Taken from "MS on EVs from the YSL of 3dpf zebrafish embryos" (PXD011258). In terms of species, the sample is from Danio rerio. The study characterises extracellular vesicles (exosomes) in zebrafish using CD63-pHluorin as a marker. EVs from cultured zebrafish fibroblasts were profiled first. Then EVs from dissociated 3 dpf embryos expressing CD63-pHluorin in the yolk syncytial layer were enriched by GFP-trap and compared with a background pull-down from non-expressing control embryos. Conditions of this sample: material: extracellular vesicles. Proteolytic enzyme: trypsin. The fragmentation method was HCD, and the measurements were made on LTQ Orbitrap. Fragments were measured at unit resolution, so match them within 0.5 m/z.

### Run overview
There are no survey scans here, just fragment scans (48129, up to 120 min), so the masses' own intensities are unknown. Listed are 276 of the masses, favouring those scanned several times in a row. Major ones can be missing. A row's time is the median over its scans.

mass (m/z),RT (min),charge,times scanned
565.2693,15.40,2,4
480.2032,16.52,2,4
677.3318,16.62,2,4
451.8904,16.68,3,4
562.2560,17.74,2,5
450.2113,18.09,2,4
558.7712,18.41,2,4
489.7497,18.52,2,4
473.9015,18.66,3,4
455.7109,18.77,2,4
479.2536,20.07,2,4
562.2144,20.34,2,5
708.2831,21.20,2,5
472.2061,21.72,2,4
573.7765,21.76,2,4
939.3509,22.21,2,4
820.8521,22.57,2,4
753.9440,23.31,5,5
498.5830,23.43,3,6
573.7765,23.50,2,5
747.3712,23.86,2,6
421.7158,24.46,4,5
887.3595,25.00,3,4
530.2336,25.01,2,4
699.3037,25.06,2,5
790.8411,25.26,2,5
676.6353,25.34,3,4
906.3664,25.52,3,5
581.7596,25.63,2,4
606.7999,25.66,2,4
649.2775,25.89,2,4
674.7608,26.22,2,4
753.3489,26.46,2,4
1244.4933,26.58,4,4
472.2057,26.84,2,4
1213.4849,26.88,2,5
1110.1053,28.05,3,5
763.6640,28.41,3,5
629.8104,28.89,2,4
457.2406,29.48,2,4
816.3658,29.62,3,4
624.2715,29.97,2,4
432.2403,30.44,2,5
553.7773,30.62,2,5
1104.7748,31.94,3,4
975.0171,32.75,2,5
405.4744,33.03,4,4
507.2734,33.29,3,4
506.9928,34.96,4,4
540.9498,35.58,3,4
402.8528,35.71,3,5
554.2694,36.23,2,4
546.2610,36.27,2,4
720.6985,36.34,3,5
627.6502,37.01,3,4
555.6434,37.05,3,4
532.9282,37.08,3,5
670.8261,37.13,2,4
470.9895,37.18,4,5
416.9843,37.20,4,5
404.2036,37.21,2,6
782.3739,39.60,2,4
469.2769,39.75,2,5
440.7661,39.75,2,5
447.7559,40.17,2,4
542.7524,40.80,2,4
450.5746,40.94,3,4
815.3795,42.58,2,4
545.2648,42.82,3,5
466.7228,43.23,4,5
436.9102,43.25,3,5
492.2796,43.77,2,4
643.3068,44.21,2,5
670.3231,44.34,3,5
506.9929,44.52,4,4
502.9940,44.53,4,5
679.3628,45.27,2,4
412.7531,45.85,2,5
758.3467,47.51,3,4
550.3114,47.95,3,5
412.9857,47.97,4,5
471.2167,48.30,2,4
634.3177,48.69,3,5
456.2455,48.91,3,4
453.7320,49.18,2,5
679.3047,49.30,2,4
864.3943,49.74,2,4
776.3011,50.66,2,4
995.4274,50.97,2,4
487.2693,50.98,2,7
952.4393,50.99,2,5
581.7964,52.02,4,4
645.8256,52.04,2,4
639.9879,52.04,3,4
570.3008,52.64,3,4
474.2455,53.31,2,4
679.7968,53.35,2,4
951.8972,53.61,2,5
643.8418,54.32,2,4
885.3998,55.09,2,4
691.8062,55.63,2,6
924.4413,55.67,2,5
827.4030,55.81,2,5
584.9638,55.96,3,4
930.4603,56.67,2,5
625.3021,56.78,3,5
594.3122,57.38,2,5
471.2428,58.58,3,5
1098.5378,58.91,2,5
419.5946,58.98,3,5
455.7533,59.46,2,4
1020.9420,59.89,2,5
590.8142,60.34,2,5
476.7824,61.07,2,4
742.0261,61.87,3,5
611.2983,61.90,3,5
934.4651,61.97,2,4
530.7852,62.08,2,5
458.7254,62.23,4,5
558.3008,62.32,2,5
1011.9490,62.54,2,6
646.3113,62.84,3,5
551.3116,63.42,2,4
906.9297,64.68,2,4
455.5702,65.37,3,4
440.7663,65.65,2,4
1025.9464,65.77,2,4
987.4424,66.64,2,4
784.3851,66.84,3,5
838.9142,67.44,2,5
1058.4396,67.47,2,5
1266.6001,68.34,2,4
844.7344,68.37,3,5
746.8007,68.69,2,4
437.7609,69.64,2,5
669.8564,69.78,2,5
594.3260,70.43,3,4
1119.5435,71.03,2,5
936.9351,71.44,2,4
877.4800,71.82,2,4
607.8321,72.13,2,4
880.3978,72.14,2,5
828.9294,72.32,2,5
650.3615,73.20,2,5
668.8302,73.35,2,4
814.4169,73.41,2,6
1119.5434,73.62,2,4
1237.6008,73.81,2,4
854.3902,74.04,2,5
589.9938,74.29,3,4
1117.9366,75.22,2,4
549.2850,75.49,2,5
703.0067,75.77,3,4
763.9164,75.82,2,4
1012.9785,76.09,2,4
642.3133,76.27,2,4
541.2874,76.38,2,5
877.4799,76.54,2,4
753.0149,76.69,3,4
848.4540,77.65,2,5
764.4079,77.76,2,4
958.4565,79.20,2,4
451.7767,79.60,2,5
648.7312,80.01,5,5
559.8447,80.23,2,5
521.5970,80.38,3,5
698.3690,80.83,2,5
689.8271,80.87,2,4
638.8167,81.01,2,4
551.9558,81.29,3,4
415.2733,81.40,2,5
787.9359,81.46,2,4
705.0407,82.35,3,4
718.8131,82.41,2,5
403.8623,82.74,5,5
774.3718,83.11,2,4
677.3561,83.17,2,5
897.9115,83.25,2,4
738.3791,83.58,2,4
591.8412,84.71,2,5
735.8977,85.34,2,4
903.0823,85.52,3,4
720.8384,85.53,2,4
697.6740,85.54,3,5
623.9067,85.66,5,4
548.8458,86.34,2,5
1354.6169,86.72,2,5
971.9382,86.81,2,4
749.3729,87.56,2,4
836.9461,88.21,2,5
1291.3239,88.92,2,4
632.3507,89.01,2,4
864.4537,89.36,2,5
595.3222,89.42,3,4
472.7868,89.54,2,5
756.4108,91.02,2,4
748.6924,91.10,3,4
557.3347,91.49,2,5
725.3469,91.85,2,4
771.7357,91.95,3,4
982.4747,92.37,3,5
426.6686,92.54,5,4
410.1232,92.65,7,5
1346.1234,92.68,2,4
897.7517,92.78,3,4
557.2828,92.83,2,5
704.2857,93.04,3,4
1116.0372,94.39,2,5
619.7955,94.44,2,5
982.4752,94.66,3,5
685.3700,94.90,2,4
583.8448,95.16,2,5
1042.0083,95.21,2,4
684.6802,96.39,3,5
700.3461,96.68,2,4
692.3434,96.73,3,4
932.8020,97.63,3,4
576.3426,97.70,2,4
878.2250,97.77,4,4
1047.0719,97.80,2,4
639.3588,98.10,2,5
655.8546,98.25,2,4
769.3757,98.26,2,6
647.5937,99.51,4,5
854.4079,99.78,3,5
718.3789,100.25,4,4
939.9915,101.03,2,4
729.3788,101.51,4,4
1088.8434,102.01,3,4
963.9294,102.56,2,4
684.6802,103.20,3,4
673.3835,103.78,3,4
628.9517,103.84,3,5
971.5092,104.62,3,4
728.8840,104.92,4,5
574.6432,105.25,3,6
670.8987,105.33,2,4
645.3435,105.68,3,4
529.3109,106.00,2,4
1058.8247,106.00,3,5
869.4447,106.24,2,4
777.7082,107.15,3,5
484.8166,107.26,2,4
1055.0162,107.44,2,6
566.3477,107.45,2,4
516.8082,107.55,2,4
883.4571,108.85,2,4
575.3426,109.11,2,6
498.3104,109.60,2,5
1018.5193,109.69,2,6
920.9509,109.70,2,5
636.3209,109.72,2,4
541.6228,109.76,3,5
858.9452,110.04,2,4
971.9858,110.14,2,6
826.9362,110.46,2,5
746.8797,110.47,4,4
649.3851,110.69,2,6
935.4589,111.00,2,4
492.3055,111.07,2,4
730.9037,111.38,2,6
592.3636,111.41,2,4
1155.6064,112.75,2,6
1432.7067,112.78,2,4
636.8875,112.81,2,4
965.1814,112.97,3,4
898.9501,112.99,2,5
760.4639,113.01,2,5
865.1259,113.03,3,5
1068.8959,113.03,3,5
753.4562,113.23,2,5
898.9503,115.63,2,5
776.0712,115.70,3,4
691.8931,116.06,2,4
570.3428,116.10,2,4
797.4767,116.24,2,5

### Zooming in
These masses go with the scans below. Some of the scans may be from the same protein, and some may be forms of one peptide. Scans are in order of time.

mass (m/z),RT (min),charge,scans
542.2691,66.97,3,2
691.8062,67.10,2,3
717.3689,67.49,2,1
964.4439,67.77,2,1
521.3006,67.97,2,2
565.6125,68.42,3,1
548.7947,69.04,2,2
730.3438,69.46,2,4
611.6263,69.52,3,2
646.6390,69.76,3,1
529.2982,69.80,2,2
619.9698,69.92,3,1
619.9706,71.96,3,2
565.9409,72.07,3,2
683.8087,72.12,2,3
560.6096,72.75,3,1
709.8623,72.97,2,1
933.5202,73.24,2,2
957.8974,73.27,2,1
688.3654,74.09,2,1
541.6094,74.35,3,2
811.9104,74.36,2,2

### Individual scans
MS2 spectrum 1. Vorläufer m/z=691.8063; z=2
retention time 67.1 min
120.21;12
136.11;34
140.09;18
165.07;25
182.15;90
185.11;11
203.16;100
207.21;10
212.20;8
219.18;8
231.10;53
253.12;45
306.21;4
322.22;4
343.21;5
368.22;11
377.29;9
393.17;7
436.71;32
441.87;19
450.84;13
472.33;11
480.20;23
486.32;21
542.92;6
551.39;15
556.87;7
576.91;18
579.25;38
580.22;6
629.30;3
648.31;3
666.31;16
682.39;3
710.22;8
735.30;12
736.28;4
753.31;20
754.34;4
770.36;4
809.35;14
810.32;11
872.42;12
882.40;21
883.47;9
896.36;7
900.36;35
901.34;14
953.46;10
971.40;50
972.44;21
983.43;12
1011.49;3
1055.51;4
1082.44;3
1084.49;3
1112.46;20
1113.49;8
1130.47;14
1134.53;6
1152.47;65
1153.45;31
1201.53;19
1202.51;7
Match: TEPNMHVSSFAY
P(correct): 99%
Identified fragments: {"a2": 203.16, "y1": 182.15, "y10": 1152.47, "b2": 231.10, "y2": 253.12, "Y immonium": 136.11, "y10+i": 1153.45, "y1-NH3": 165.07, "b10-H2O": 1112.46, "b11": 1201.53, "y10^2": 576.91, "b10": 1130.47, "b7": 809.35, "F immonium": 120.21, "b9": 983.43, "b6": 710.22, "b8": 896.36, "b11+i": 1202.51, "y10-H2O": 1134.53, "y9": 1055.51, "a6": 682.39}

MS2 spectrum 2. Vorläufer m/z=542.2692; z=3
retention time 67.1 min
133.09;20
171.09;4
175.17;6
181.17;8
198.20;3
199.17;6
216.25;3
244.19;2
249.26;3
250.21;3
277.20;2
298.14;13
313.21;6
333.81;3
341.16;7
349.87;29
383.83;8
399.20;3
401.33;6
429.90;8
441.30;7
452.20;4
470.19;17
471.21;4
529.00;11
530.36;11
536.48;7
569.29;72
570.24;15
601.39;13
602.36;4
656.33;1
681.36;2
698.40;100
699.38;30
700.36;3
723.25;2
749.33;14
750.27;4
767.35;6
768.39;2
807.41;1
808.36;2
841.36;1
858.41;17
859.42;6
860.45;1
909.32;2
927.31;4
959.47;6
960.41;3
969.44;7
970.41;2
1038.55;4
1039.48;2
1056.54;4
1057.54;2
Match: HC[Carbamidomethyl]TAVPTC[Carbamidomethyl]PAELLR
P(correct): 99%
Identified fragments: {"y6": 698.40, "b5": 569.29, "y6+i": 699.38, "y6^2": 349.87, "y7": 858.41, "b4": 470.19, "b5+i": 570.24, "b7-H2O": 749.33, "b2": 298.14, "y5": 601.39, "y4": 530.36, "y9^2": 529.00, "y7^2": 429.90, "y8": 959.47, "y1": 175.17, "y3": 401.33, "b7": 767.35, "y7+i": 859.42, "b8": 927.31, "y9-H2O": 1038.55, "y9": 1056.54, "b7-H2O+i": 750.27, "b4+i": 471.21, "y5+i": 602.36, "b4-H2O": 452.20, "b6^2": 333.81, "b3": 399.20, "y8+i": 960.41, "y9-H2O+i": 1039.48, "y9+i": 1057.54, "b7+i": 768.39}

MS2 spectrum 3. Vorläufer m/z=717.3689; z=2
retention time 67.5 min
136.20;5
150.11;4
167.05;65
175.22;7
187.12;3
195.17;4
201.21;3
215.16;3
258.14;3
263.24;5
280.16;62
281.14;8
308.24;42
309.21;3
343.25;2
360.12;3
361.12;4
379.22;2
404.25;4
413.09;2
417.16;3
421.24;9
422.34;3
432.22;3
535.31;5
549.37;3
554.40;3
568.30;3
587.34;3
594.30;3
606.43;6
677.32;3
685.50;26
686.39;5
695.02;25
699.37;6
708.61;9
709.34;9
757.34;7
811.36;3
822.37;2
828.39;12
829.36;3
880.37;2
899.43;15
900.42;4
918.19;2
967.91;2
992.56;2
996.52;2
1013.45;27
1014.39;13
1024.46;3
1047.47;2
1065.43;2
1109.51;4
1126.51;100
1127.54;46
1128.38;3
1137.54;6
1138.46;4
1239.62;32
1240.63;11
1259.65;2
Match: H[Carbamidomethyl]ILNAAYNTGFR
P(correct): 55%
Also possible: [Carbamidomethyl]-HILNAAYNTGFR (prob. 35%)
Identified fragments for the first candidate: {"y10": 1126.51, "a1": 167.05, "a2": 280.16, "y10+i": 1127.54, "b2": 308.24, "y11": 1239.62, "y9": 1013.45, "y8": 899.43, "y9+i": 1014.39, "y7": 828.39, "y11+i": 1240.63, "p-H2O^2": 708.61, "p-NH3^2": 709.34, "b3": 421.24, "y6": 757.34, "y1": 175.22, "b5": 606.43, "Y immonium": 136.20, "b4": 535.31, "y10-NH3": 1109.51, "y3-H2O": 361.12, "b3-NH3": 404.25, "y8+i": 900.42, "b6": 677.32, "y7-NH3": 811.36, "y5": 594.30, "y7+i": 829.36, "b3+i": 422.34, "y9-NH3": 996.52, "y3": 379.22, "b11": 1259.65, "b7-H2O": 822.37}

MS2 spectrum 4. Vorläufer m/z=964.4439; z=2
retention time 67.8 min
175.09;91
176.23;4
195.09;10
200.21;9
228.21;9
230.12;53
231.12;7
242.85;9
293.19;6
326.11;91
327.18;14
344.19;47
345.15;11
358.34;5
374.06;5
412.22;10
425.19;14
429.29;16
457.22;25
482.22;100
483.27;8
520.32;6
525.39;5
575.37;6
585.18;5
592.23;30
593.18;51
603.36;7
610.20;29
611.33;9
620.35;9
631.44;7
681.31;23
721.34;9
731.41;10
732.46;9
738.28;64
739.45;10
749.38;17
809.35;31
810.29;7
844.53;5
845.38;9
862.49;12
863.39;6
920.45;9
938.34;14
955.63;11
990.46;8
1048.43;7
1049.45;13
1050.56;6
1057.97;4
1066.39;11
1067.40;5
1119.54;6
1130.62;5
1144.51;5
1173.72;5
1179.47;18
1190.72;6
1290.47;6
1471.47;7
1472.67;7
Match: TQNIYELQEAGAQGVC[Trioxidation]R
P(correct): 90%
Identified fragments: {"y4": 482.22, "y1": 175.09, "y2": 326.11, "y7": 738.28, "b2": 230.12, "b3": 344.19, "y8": 809.35, "y5-H2O": 592.23, "y5": 610.20, "b4": 457.22, "y6": 681.31, "y11": 1179.47, "b6": 749.38, "a4": 429.29, "y9": 938.34, "y3": 425.19, "y10-NH3": 1049.45, "b7": 862.49, "p-H2O^2": 955.63, "y10": 1066.39, "y7+i": 739.45, "b6-H2O": 731.41, "a6 or y7-NH3": 721.34, "y9-H2O": 920.45, "y5+i": 611.33, "b7-NH3": 845.38, "b5": 620.35, "b8": 990.46, "y4+i": 483.27, "y10-H2O": 1048.43, "b5-NH3": 603.36, "y8+i": 810.29, "b7+i": 863.39, "y12-H2O": 1290.47, "b9": 1119.54, "y10-NH3+i": 1050.56, "b10": 1190.72, "b7-H2O": 844.53, "y10+i": 1067.40}

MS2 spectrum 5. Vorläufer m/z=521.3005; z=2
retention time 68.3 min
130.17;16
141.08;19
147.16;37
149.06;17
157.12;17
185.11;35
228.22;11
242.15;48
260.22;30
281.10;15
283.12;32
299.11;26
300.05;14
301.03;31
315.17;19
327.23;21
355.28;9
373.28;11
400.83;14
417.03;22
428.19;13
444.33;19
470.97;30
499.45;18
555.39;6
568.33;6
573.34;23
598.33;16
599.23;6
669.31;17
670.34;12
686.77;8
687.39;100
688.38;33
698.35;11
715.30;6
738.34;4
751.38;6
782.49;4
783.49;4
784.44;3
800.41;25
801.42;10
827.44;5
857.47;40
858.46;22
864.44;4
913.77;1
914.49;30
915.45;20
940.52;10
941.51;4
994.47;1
Match: [Delta:H(2)C(2)]-TGGINEALLK
P(correct): 85%
Also possible: none of these (prob. 15%)
Identified fragments: {"y6": 687.39, "b3": 242.15, "y8": 857.47, "y1": 147.16, "b2": 185.11, "y6+i": 688.38, "y9": 914.49, "y2": 260.22, "y7": 800.41, "y5": 573.34, "y8+i": 858.46, "a4": 327.23, "y9+i": 915.45, "y4": 444.33, "b7": 669.31, "a2": 157.12, "y1-NH3": 130.17, "b6": 598.33, "y7^2": 400.83, "y3": 373.28, "y7+i": 801.42, "b4 or y3-H2O": 355.28, "y5-H2O": 555.39, "b6+i": 599.23, "y7-NH3": 783.49, "y7-NH3+i": 784.44}

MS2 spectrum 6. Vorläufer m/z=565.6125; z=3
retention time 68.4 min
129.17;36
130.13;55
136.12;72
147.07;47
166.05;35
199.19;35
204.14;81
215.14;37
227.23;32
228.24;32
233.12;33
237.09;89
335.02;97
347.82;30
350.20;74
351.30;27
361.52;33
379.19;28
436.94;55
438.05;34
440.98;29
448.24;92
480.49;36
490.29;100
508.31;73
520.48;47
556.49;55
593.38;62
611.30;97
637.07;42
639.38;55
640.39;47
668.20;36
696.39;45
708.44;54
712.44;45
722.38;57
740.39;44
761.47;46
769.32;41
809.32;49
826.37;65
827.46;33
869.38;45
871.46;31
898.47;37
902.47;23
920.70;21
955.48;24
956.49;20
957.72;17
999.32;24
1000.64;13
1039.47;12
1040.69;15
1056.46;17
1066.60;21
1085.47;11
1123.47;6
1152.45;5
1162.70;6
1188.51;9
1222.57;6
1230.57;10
Match: VHLSAMTENTYLM[Carbamidomethyl]K
P(correct): 75%
Also possible: none of these (prob. 25%)
Identified fragments: {"b5-H2O": 490.29, "y4": 611.30, "y2": 335.02, "y3": 448.24, "b2": 237.09, "b3": 350.20, "b5": 508.31, "Y immonium": 136.12, "y6": 826.37, "b6": 639.38, "y1": 147.07, "y5": 712.44, "b8": 869.38, "b7": 740.39, "y6+i": 827.46, "y7": 955.48, "y8": 1056.46, "y8-NH3": 1039.47}

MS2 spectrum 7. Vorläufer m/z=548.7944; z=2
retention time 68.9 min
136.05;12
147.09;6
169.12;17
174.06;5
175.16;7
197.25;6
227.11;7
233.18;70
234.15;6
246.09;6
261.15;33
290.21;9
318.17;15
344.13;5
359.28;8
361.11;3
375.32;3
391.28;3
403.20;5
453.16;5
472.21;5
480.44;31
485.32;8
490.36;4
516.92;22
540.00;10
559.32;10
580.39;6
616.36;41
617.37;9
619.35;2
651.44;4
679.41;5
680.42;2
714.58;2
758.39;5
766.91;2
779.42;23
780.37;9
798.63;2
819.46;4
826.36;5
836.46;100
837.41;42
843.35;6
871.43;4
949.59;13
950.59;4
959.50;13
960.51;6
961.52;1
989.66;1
Match: M[Oxidation]LGYGSLIAR
P(correct): 99%
Identified fragments: {"y8": 836.46, "a2": 233.18, "y8+i": 837.41, "y6": 616.36, "b2": 261.15, "y7": 779.42, "b3": 318.17, "y9": 949.59, "Y immonium": 136.05, "p-H2O^2": 540.00, "y5": 559.32, "y6+i": 617.37, "a3": 290.21, "y7+i": 780.37, "y3": 359.28, "y1": 175.16, "y2": 246.09, "a4": 453.16, "y4": 472.21, "y8-NH3": 819.46, "y9+i": 950.59}

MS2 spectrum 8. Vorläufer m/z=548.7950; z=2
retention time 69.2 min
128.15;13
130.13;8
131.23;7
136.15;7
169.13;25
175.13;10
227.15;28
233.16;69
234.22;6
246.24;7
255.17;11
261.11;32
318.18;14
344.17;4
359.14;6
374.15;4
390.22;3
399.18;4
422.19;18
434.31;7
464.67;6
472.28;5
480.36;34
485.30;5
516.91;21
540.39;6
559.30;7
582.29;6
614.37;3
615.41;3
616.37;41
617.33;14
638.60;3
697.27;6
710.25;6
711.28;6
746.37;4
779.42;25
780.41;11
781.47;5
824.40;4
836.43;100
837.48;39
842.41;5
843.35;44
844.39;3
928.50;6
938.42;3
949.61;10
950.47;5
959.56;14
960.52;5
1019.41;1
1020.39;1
Same precursor as scan 7 and at about the same time. Recurring here: that scan's y2, y3, y4, y5, y6, y7, y8 and y9.
Match: M[Oxidation]LGYGSLIAR
P(correct): 99%
Identified fragments: {"y8": 836.43, "a2": 233.16, "y6": 616.37, "y8+i": 837.48, "b2": 261.11, "y7": 779.42, "y6+i": 617.33, "b3": 318.18, "y7+i": 780.41, "y9": 949.61, "y1": 175.13, "Y immonium": 136.15, "y5": 559.30, "y2": 246.24, "y3": 359.14, "y4": 472.28, "y9+i": 950.47, "y7^2": 390.22}

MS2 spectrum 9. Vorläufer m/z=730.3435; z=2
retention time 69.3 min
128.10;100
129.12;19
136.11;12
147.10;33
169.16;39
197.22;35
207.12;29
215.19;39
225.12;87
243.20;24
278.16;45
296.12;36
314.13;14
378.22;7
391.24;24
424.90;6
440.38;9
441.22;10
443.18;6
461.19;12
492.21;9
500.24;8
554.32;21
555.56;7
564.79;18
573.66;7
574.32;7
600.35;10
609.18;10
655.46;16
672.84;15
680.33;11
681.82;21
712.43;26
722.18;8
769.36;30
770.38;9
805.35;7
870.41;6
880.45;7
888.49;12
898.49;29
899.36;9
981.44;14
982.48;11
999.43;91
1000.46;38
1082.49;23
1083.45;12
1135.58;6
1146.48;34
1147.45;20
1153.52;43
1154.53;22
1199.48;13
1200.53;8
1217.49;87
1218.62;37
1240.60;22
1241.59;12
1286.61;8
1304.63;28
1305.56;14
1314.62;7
Match: [Acetyl]-LSAM[Oxidation]TENTYLMK
P(correct): 85%
Also possible: none of these (prob. 15%)
Identified fragments: {"a1": 128.10, "y8": 999.43, "y10": 1217.49, "b2-H2O": 225.12, "y2": 278.16, "a2": 215.19, "y8+i": 1000.46, "y10+i": 1218.62, "b3-H2O": 296.12, "y9": 1146.48, "y1": 147.10, "y6": 769.36, "y7": 898.49, "y11": 1304.63, "b2": 243.20, "y3": 391.24, "y4": 554.32, "y9+i": 1147.45, "y9-H2O^2": 564.79, "y5": 655.46, "y8-H2O": 981.44, "b3": 314.13, "y11+i": 1305.56, "y10-H2O": 1199.48, "b4": 461.19, "Y immonium": 136.11, "y10^2": 609.18, "y10-H2O^2": 600.35, "y6+i": 770.38, "y7+i": 899.36, "y11-H2O": 1286.61, "y8^2": 500.24, "y7-H2O": 880.45, "y9^2": 573.66, "b7": 805.35, "b4-H2O": 443.18}

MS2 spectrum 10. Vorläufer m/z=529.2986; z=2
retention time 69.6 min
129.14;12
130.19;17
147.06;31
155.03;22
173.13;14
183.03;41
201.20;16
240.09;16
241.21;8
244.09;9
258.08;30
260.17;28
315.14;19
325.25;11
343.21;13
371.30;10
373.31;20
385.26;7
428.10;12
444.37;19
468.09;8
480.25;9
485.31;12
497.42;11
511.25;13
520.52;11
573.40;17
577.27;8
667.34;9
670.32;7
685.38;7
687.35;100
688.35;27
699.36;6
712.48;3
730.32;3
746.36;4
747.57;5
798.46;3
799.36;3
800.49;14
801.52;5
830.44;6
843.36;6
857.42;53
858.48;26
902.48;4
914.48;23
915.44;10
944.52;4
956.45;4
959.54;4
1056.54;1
Relative to scan 5, this peptide measures about 16.00 Da heavier. The peaks in common include scan 5's y2, y3, y4, y5, y6, y7, y8 and y9. Shifted by that mass: that scan's b2 to 201.20, b3 to 258.08, b7 to 685.38.
Match: [Acetyl]-TGGINEALLK
P(correct): 80%
Also possible: none of these (prob. 20%)
Identified fragments: {"y6": 687.35, "y8": 857.42, "b2-H2O": 183.03, "y1": 147.06, "b3": 258.08, "y2": 260.17, "y6+i": 688.35, "y8+i": 858.48, "y9": 914.48, "y3": 373.31, "y4": 444.37, "y5": 573.40, "b3-H2O": 240.09, "b2": 201.20, "a2": 173.13, "y7": 800.49, "a4": 343.21, "b5": 485.31, "y1-H2O": 129.14, "p-H2O^2": 520.52, "y9+i": 915.44, "b4": 371.30, "b7-H2O": 667.34, "b7": 685.38, "y6-NH3": 670.32, "y7+i": 801.52, "b8": 798.46}

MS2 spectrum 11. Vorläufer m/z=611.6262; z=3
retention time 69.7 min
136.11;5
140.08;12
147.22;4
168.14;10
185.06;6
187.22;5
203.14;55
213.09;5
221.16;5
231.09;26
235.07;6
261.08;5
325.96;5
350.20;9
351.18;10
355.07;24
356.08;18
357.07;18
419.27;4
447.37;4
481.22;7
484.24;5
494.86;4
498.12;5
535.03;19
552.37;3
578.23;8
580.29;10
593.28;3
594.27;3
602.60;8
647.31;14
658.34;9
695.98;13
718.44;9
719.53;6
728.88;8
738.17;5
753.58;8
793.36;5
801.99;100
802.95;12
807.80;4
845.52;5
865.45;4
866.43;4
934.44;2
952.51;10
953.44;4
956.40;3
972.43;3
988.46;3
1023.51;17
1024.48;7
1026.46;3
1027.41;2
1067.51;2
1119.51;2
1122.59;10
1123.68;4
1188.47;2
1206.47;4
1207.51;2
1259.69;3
Match: TEPN[Deamidated]MHVASFAYSHIK
P(correct): 95%
Identified fragments: {"y14^2": 801.99, "a2": 203.14, "b2": 231.09, "y14^3": 535.03, "y9": 1023.51, "y5": 647.31, "y12^2": 695.98, "y10": 1122.59, "y8": 952.51, "y6": 718.44, "y15^3": 578.23, "y13^2": 753.58, "y9+i": 1024.48, "y4": 484.24, "b2-H2O": 213.09, "Y immonium": 136.11, "y15^2": 866.43, "y1": 147.22, "y7": 865.45, "y8+i": 953.44, "y10+i": 1123.68, "y11": 1259.69, "y8-H2O": 934.44}

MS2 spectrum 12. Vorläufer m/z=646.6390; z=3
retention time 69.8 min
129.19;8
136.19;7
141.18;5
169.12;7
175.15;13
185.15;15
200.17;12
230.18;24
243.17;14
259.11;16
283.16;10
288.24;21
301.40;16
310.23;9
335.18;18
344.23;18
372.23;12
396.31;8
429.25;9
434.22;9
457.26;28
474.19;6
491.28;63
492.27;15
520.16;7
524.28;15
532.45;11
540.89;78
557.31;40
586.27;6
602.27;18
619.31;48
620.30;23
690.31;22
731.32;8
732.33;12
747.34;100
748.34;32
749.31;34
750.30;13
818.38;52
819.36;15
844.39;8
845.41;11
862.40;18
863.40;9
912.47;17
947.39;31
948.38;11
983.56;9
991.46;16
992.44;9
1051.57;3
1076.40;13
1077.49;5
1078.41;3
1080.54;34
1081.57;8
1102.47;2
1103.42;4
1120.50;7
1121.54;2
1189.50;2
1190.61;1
Relative to scan 4, this peptide measures about 10.02 Da heavier. Recurring here: scan 4's b2, b3, b4, b6, b7 and y1. Shifted by that mass: scan 4's y10 to 1076.40, y11 to 1189.50.
Match: TQNIYELQ[Deamidated]EAGAQGVC[Carbamidomethyl]R
P(correct): 98%
Identified fragments: {"y7": 747.34, "y4": 491.28, "y8": 818.38, "y5": 619.31, "b6": 749.31, "y7+i": 748.34, "y9": 947.39, "b4": 457.26, "b2": 230.18, "y6": 690.31, "b5-H2O or y5-NH3": 602.27, "b7": 862.40, "b3": 344.23, "y2": 335.18, "b8": 991.46, "y8+i": 819.36, "y4+i": 492.27, "b6+i": 750.30, "y1": 175.15, "y10": 1076.40, "b6-NH3 or y13-H2O^2": 732.33, "b7-NH3": 845.41, "y9+i": 948.38, "a4": 429.25, "y5^2": 310.23, "y3": 434.22, "b7+i": 863.40, "b8+i": 992.44, "b6-H2O": 731.32, "b7-H2O": 844.39, "Y immonium": 136.19, "b9": 1120.50, "y11-H2O^2": 586.27, "y10+i": 1077.49, "b9-NH3": 1103.42, "b9+i": 1121.54, "b9-H2O": 1102.47, "y11": 1189.50, "y11+i": 1190.61}

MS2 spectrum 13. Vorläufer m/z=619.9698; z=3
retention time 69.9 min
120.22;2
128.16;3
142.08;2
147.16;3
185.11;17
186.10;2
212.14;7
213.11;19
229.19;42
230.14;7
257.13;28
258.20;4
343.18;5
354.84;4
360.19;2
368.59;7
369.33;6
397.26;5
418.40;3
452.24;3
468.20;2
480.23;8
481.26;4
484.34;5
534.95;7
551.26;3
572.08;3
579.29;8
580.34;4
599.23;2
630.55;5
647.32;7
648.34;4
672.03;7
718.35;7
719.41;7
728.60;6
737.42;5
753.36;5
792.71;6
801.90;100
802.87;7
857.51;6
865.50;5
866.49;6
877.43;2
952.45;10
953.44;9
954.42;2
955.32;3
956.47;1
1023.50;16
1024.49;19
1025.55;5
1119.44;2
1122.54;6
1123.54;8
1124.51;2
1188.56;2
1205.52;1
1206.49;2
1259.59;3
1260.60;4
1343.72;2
Against scan 11, the neutral mass is about 25.03 Da heavier. Recurring here: that scan's y5, y6, y7, y8, y9, y10, y11 and y14^2.
Match: [Delta:H(2)C(2)]-TEPNMHVASFAYSHIK
P(correct): 85%
Also possible: none of these (prob. 15%)
Identified fragments: {"y14^2": 801.90, "a2": 229.19, "b2": 257.13, "y9": 1023.50, "y8": 952.45, "b10-NH3": 1123.54, "b6^2": 368.59, "y6": 718.35, "y5": 647.32, "y10": 1122.54, "y11^2": 630.55, "y4": 484.34, "y7": 865.50, "y3": 397.26, "y11": 1259.59, "b1": 128.16, "y1": 147.16, "b4": 468.20, "b10-NH3+i": 1124.51, "b5": 599.23}

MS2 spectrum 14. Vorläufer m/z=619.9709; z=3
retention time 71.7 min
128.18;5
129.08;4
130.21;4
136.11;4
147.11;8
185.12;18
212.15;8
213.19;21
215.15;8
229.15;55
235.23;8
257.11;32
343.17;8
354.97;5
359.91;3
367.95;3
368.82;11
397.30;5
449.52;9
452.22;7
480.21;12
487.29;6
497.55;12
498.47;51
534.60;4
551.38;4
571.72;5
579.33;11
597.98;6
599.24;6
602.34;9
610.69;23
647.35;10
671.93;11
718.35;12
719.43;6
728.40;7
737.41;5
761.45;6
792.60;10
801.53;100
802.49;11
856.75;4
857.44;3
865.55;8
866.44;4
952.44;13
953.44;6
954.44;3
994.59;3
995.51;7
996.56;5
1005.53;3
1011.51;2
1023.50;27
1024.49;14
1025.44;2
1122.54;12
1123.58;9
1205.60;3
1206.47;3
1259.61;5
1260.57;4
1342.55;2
Same precursor as scan 13, but 2 min later. Shared peaks include scan 13's y5, y6, y7, y8, y9, y10, y11 and y14^2.
Match: [Delta:H(2)C(2)]-TEPNMHVASFAYSHIK
P(correct): 90%
Identified fragments: {"y14^2": 801.53, "a2": 229.15, "b2": 257.11, "y9": 1023.50, "y9+i": 1024.49, "y8": 952.44, "y6": 718.35, "y10": 1122.54, "b9^2": 497.55, "b6^2": 368.82, "y14-H2O^2": 792.60, "y5": 647.35, "y10+i": 1123.58, "y1": 147.11, "y7": 865.55, "y6+i": 719.43, "y8+i": 953.44, "b5": 599.24, "y11": 1259.61, "b1": 128.18, "y3": 397.30, "Y immonium": 136.11, "y7+i": 866.44, "y11+i": 1260.57, "y9-H2O": 1005.53}

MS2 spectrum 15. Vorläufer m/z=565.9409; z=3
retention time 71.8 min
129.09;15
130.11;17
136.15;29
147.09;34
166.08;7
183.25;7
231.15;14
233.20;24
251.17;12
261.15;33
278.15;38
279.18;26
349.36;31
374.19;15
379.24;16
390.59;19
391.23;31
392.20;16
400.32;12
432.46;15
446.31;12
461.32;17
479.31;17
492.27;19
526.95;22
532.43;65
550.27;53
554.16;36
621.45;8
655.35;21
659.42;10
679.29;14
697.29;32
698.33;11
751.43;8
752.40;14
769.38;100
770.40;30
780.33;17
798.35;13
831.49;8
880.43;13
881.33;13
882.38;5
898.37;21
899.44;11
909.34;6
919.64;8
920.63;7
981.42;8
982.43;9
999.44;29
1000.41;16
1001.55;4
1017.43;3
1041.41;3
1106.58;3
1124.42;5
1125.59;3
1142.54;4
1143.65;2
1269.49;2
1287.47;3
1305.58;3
Relative to scan 9, this peptide measures about 236.13 Da heavier. The peaks in common include that scan's y1, y2, y3, y4, y5, y6, y7 and y8. Moved by the same mass: that scan's b2 to 479.31 (b4 here), b3 to 550.27 (b5 here), b4 to 697.29 (b6 here), b7 to 1041.41 (b9 here).
Match: [Acetyl]-VHLSAM[Oxidation]TENTYLMK
P(correct): 80%
Also possible: none of these (prob. 20%)
Identified fragments: {"y6": 769.38, "b5": 550.27, "y2": 278.15, "y4": 554.16, "y1": 147.09, "b2-H2O or y2-NH3": 261.15, "b6": 697.29, "b6^2": 349.36, "y3": 391.23, "y6+i": 770.40, "Y immonium": 136.15, "y8": 999.44, "y7": 898.37, "y5": 655.35, "b7-H2O^2": 390.59, "b4": 479.31, "y1-NH3": 130.11, "b7-H2O": 780.33, "b4-H2O": 461.32, "y8+i": 1000.41, "b3-H2O or y3-NH3": 374.19, "y1-H2O": 129.09, "y6-NH3": 752.40, "b6-H2O": 679.29, "y7-H2O": 880.43, "b7": 798.35, "a2": 251.17, "b6+i": 698.33, "y7+i": 899.44, "y8-NH3": 982.43, "y8-H2O": 981.42, "y6-H2O": 751.43, "b8-H2O": 909.34, "b10-H2O": 1124.42, "b10": 1142.54, "b10-H2O+i": 1125.59, "b9": 1041.41, "b11": 1305.58, "b10+i": 1143.65}

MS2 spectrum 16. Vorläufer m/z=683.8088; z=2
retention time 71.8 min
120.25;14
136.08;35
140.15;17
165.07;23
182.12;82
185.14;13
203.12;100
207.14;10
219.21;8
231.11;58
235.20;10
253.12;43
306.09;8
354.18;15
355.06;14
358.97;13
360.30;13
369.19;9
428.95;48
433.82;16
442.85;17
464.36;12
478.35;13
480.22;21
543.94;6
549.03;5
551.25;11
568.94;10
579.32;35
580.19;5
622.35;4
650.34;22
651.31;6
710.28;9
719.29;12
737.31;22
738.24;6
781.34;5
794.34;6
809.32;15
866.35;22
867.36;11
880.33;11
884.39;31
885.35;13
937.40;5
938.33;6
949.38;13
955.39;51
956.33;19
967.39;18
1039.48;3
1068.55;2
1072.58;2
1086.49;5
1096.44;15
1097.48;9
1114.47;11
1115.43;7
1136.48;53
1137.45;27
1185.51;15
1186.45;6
Match: TEPNMHVASFAY
P(correct): 99%
Identified fragments: {"a2": 203.12, "y1": 182.12, "b2": 231.11, "y10": 1136.48, "y2": 253.12, "Y immonium": 136.08, "y10+i": 1137.45, "y1-NH3": 165.07, "b9": 967.39, "b10-H2O": 1096.44, "b7": 809.32, "b11": 1185.51, "b9-H2O": 949.38, "b10": 1114.47, "b8": 880.33, "y10^2": 568.94, "b6": 710.28, "b10+i": 1115.43, "b11+i": 1186.45, "y7": 794.34, "a7": 781.34, "a10": 1086.49, "y9": 1039.48}

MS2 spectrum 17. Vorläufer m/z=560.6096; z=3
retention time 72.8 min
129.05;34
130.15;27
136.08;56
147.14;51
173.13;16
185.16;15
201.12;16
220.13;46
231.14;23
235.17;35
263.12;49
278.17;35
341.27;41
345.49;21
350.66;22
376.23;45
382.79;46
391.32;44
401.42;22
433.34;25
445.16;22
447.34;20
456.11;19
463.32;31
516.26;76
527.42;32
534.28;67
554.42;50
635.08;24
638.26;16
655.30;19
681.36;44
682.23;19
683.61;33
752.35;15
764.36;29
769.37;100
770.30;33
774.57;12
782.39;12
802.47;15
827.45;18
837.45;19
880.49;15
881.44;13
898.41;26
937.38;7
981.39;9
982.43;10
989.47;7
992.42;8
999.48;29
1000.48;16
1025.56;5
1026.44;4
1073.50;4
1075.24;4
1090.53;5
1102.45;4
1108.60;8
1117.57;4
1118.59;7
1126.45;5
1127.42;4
Relative to scan 9, the neutral mass is about 220.13 Da heavier. Recurring here: scan 9's y1, y2, y3, y4, y5, y6, y7 and y8. Moved by the same mass: that scan's b2 to 463.32 (b4 here), b3 to 534.28 (b5 here), b4 to 681.36 (b6 here), b7 to 1025.56 (b9 here).
Match: [Delta:H(2)C(2)]-VHLSAM[Oxidation]TENTYLMK
P(correct): 85%
Also possible: none of these (prob. 15%)
Identified fragments: {"y6": 769.37, "b5-H2O": 516.26, "b5": 534.28, "Y immonium": 136.08, "y1": 147.14, "y4": 554.42, "b2": 263.12, "b7-H2O^2": 382.79, "b3": 376.23, "y3": 391.32, "b6": 681.36, "b6^2": 341.27, "a2": 235.17, "y2": 278.17, "y1-H2O": 129.05, "y6+i": 770.30, "b4": 463.32, "b7-H2O": 764.36, "y8": 999.48, "y7": 898.41, "b8-H2O^2": 447.34, "b8^2": 456.11, "y5": 655.30, "b6+i": 682.23, "y5-NH3": 638.26, "y8+i": 1000.48, "y6-NH3": 752.35, "b7": 782.39, "y8-NH3": 982.43, "b10-H2O": 1108.60, "b9": 1025.56, "b10": 1126.45, "b9+i": 1026.44}

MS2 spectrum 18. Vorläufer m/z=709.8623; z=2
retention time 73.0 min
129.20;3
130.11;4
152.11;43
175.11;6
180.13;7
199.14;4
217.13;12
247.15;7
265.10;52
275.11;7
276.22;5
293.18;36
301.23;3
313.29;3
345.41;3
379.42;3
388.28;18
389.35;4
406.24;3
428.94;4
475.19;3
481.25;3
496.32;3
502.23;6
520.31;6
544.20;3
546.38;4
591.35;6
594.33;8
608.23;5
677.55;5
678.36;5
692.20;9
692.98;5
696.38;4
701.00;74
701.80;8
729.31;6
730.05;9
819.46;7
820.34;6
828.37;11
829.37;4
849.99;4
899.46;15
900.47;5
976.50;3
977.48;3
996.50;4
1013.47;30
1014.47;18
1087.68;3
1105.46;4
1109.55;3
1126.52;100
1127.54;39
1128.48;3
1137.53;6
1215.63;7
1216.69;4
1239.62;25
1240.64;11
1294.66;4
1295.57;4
Match: [Acetyl]-HILNAAYNTGFR
P(correct): 65%
Also possible: none of these (prob. 35%)
Identified fragments: {"y10": 1126.52, "p-H2O^2": 701.00, "a2": 265.10, "a1": 152.11, "y10+i": 1127.54, "b2": 293.18, "y9": 1013.47, "y11": 1239.62, "y9+i": 1014.47, "b3-H2O": 388.28, "y8": 899.46, "y7": 828.37, "y11+i": 1240.64, "y5": 594.33, "b2-H2O": 275.11, "b1": 180.13, "b4-H2O": 502.23, "b5": 591.35, "y1": 175.11, "b4": 520.31, "y8+i": 900.47, "y7+i": 829.37, "y9-NH3": 996.50, "b3-H2O+i": 389.35, "b3": 406.24, "y10-NH3": 1109.55}

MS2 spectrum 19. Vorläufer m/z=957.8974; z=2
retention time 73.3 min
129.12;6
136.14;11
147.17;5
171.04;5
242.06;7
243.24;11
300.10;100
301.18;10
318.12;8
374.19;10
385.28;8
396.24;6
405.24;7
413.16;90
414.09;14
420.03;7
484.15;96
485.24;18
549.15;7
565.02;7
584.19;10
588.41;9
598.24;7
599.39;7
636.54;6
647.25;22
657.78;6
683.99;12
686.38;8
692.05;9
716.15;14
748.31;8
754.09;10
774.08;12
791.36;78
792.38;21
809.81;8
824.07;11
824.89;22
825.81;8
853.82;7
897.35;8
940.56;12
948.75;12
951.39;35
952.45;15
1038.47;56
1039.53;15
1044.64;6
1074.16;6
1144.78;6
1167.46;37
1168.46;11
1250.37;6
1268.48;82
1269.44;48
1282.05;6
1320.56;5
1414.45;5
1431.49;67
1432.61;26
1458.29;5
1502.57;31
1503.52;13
Match: [Formyl]-DVGLAYTESC[Carbamidomethyl]PEC[Carbamidomethyl]TER
P(correct): 90%
Identified fragments: {"b3": 300.10, "b5": 484.15, "b4": 413.16, "y10": 1268.48, "y6": 791.36, "y11": 1431.49, "y8": 1038.47, "y10+i": 1269.44, "y9": 1167.46, "y7": 951.39, "y12": 1502.57, "y11+i": 1432.61, "b6": 647.25, "y6+i": 792.38, "b5+i": 485.24, "y7+i": 952.45, "y8+i": 1039.53, "b4+i": 414.09, "y11^2": 716.15, "y12+i": 1503.52, "p-H2O^2": 948.75, "b2": 243.24, "Y immonium": 136.14, "y9+i": 1168.46, "y9^2": 584.19, "b7": 748.31, "a4": 385.28, "y3": 405.24, "y10-H2O": 1250.37, "b4-NH3": 396.24, "y11-NH3": 1414.45}

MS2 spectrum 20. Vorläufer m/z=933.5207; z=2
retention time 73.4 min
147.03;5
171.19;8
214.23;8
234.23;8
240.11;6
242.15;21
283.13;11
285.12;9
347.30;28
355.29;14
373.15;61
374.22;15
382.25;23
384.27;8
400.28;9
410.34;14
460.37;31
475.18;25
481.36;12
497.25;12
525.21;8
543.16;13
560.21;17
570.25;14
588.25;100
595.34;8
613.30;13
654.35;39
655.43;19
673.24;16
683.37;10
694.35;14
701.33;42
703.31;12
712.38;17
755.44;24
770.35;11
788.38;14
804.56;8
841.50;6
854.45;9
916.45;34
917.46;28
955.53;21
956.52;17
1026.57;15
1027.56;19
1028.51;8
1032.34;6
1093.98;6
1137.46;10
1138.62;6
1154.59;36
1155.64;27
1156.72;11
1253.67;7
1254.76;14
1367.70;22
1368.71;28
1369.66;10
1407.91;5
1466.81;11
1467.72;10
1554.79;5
Match: VAAASVNVQATVTPALPEK
P(correct): 99%
Identified fragments: {"y3": 373.15, "y6": 654.35, "y11": 1154.59, "y11+i": 1155.64, "y7": 755.44, "b5-H2O": 382.25, "y13": 1367.70, "b3": 242.15, "y9": 955.53, "y6+i": 655.43, "b8": 712.38, "y3+i": 374.22, "y10": 1026.57, "b8-H2O": 694.35, "b7": 613.30, "b6-H2O": 481.36, "y14": 1466.81, "y14+i": 1467.72, "y8": 854.45, "b5": 400.28, "a4": 285.12, "b7-H2O": 595.34, "b2": 171.19, "a3": 214.23, "y12": 1253.67, "y1": 147.03}

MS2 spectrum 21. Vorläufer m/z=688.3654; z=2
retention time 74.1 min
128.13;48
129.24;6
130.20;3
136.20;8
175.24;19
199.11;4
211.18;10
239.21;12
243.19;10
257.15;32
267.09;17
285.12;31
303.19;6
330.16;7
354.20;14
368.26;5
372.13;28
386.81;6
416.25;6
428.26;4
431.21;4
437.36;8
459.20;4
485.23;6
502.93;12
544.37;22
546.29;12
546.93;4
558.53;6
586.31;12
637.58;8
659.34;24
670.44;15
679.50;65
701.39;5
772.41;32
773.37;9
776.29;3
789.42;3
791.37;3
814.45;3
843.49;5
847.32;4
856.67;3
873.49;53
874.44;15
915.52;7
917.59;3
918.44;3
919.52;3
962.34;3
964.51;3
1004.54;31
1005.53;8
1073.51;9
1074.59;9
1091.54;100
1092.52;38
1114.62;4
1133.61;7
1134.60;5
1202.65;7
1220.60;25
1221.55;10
Match: [Acetyl]-LESMTLDQLKR
P(correct): 85%
Also possible: none of these (prob. 15%)
Identified fragments: {"y9": 1091.54, "p-H2O^2": 679.50, "y7": 873.49, "a1": 128.13, "y9+i": 1092.52, "y6": 772.41, "a2": 257.15, "b2": 285.12, "y8": 1004.54, "b3": 372.13, "y10": 1220.60, "y5": 659.34, "y4": 544.37, "y1": 175.24, "b2-H2O": 267.09, "y7+i": 874.44, "b3-H2O": 354.20, "y8^2": 502.93, "y9^2": 546.29, "b5-H2O": 586.31, "y10+i": 1221.55, "b9": 1073.51, "y6+i": 773.37, "y7^2": 437.36, "y8+i": 1005.53, "y10-H2O": 1202.65, "y5^2": 330.16, "y3": 416.25, "y6^2": 386.81, "b4-H2O": 485.23, "y2": 303.19, "y7-H2O^2": 428.26, "b7-H2O": 814.45}

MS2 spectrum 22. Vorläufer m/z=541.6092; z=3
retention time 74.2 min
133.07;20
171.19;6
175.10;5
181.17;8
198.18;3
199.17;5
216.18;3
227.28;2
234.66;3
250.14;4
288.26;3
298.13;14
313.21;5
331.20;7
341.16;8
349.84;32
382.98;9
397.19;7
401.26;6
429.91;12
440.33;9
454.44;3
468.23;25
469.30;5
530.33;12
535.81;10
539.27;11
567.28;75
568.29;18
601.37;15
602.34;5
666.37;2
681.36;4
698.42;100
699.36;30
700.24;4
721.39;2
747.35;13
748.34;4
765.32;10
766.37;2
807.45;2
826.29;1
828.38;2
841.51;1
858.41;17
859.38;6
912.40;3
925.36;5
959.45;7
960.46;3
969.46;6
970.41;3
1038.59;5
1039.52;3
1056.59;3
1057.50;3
Match: HC[Carbamidomethyl]VAVPTC[Carbamidomethyl]PAELLR
P(correct): 99%
Identified fragments: {"y6": 698.42, "b5": 567.28, "y6^2": 349.84, "y6+i": 699.36, "b4": 468.23, "b5+i": 568.29, "y7": 858.41, "y5": 601.37, "b2": 298.13, "b7-H2O": 747.35, "y4": 530.33, "y7^2": 429.91, "a5": 539.27, "p-H2O^3": 535.81, "b7": 765.32, "b7^2": 382.98, "b3": 397.19, "y8": 959.45, "y7+i": 859.38, "y3": 401.26, "b4+i": 469.30, "y9-H2O": 1038.59, "y1": 175.10, "b3^2": 199.17, "y5+i": 602.34, "b8": 925.36, "b7-H2O+i": 748.34, "y6-NH3": 681.36, "y8+i": 960.46, "y9": 1056.59, "b4^2": 234.66, "y2": 288.26, "y9+i": 1057.50, "b7+i": 766.37}

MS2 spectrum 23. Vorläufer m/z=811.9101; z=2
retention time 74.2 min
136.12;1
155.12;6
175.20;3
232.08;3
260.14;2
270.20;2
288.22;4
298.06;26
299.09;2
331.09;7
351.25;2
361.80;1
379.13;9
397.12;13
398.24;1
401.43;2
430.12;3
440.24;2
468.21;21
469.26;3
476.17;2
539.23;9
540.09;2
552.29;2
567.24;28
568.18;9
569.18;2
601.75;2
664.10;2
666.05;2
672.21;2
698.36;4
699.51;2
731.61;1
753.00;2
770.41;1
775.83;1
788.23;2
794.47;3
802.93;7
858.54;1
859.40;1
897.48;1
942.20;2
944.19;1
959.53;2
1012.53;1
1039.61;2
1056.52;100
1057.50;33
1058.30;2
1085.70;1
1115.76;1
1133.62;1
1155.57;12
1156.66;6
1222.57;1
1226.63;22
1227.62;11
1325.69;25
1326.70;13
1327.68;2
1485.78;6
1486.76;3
The same neutral mass as scan 22, in a different charge state and at about the same time. Recurring here: that scan's b3, b4, b5, y1, y2, y6, y8 and y9.
Match: HC[Carbamidomethyl]VAVPTC[Carbamidomethyl]PAELLR
P(correct): 99%
Identified fragments: {"y9": 1056.52, "y9+i": 1057.50, "b5": 567.24, "b2": 298.06, "y12": 1325.69, "y11": 1226.63, "b4": 468.21, "y12+i": 1326.70, "b3": 397.12, "y10": 1155.57, "y11+i": 1227.62, "b5+i": 568.18, "a5": 539.23, "b3-H2O": 379.13, "p-H2O^2": 802.93, "y10+i": 1156.66, "y13": 1485.78, "y2": 288.22, "y6": 698.36, "y13+i": 1486.76, "b4+i": 469.26, "y1": 175.20, "a4": 440.24, "y8": 959.53, "b3+i": 398.24}

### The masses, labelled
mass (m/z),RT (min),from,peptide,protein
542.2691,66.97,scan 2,HC[Carbamidomethyl]TAVPTC[Carbamidomethyl]PAELLR,a variant or close relative of vtg1
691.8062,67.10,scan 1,TEPNMHVSSFAY,a variant or close relative of vtg1
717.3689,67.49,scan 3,H[Carbamidomethyl]ILNAAYNTGFR (site uncertain),a variant or close relative of vtg1
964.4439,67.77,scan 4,TQNIYELQEAGAQGVC[Trioxidation]R,a variant or close relative of vtg1
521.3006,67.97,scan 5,[Delta:H(2)C(2)]-TGGINEALLK,a variant or close relative of vtg1
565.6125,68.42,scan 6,VHLSAMTENTYLM[Carbamidomethyl]K (uncertain),"a variant or close relative of vtg1, if the peptide is right"
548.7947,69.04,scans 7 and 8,M[Oxidation]LGYGSLIAR,a variant or close relative of vtg1
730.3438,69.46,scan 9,[Acetyl]-LSAM[Oxidation]TENTYLMK,a variant or close relative of vtg1
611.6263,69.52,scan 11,TEPN[Deamidated]MHVASFAYSHIK,a variant or close relative of vtg1
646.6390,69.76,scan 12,TQNIYELQ[Deamidated]EAGAQGVC[Carbamidomethyl]R,a variant or close relative of vtg1
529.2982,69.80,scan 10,[Acetyl]-TGGINEALLK (uncertain),"a variant or close relative of vtg1, if the peptide is right"
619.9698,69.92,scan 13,[Delta:H(2)C(2)]-TEPNMHVASFAYSHIK,a variant or close relative of vtg1
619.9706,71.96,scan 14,[Delta:H(2)C(2)]-TEPNMHVASFAYSHIK,a variant or close relative of vtg1
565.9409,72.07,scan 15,[Acetyl]-VHLSAM[Oxidation]TENTYLMK (uncertain),"a variant or close relative of vtg1, if the peptide is right"
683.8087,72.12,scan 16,TEPNMHVASFAY,a variant or close relative of vtg1
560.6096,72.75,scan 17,[Delta:H(2)C(2)]-VHLSAM[Oxidation]TENTYLMK,a variant or close relative of vtg1
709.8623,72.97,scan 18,[Acetyl]-HILNAAYNTGFR (uncertain),"a variant or close relative of vtg1, if the peptide is right"
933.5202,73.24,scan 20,VAAASVNVQATVTPALPEK,a variant or close relative of vtg1
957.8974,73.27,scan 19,[Formyl]-DVGLAYTESC[Carbamidomethyl]PEC[Carbamidomethyl]TER,a variant or close relative of vtg1
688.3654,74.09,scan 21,[Acetyl]-LESMTLDQLKR,a variant or close relative of vtg1
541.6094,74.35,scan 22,HC[Carbamidomethyl]VAVPTC[Carbamidomethyl]PAELLR,a variant or close relative of vtg1
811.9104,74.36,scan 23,HC[Carbamidomethyl]VAVPTC[Carbamidomethyl]PAELLR,a variant or close relative of vtg1

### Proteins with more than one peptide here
- Scans 1, 2, 3, 4, 5, 7, 8, 9, 11, 12, 13, 14, 16, 17, 19, 20, 21, 22 and 23: 14 peptides of Vitellogenin 1 (vtg1, Q1LWN2) or of its close relatives. Scans 6, 10, 15 and 18 may belong here too.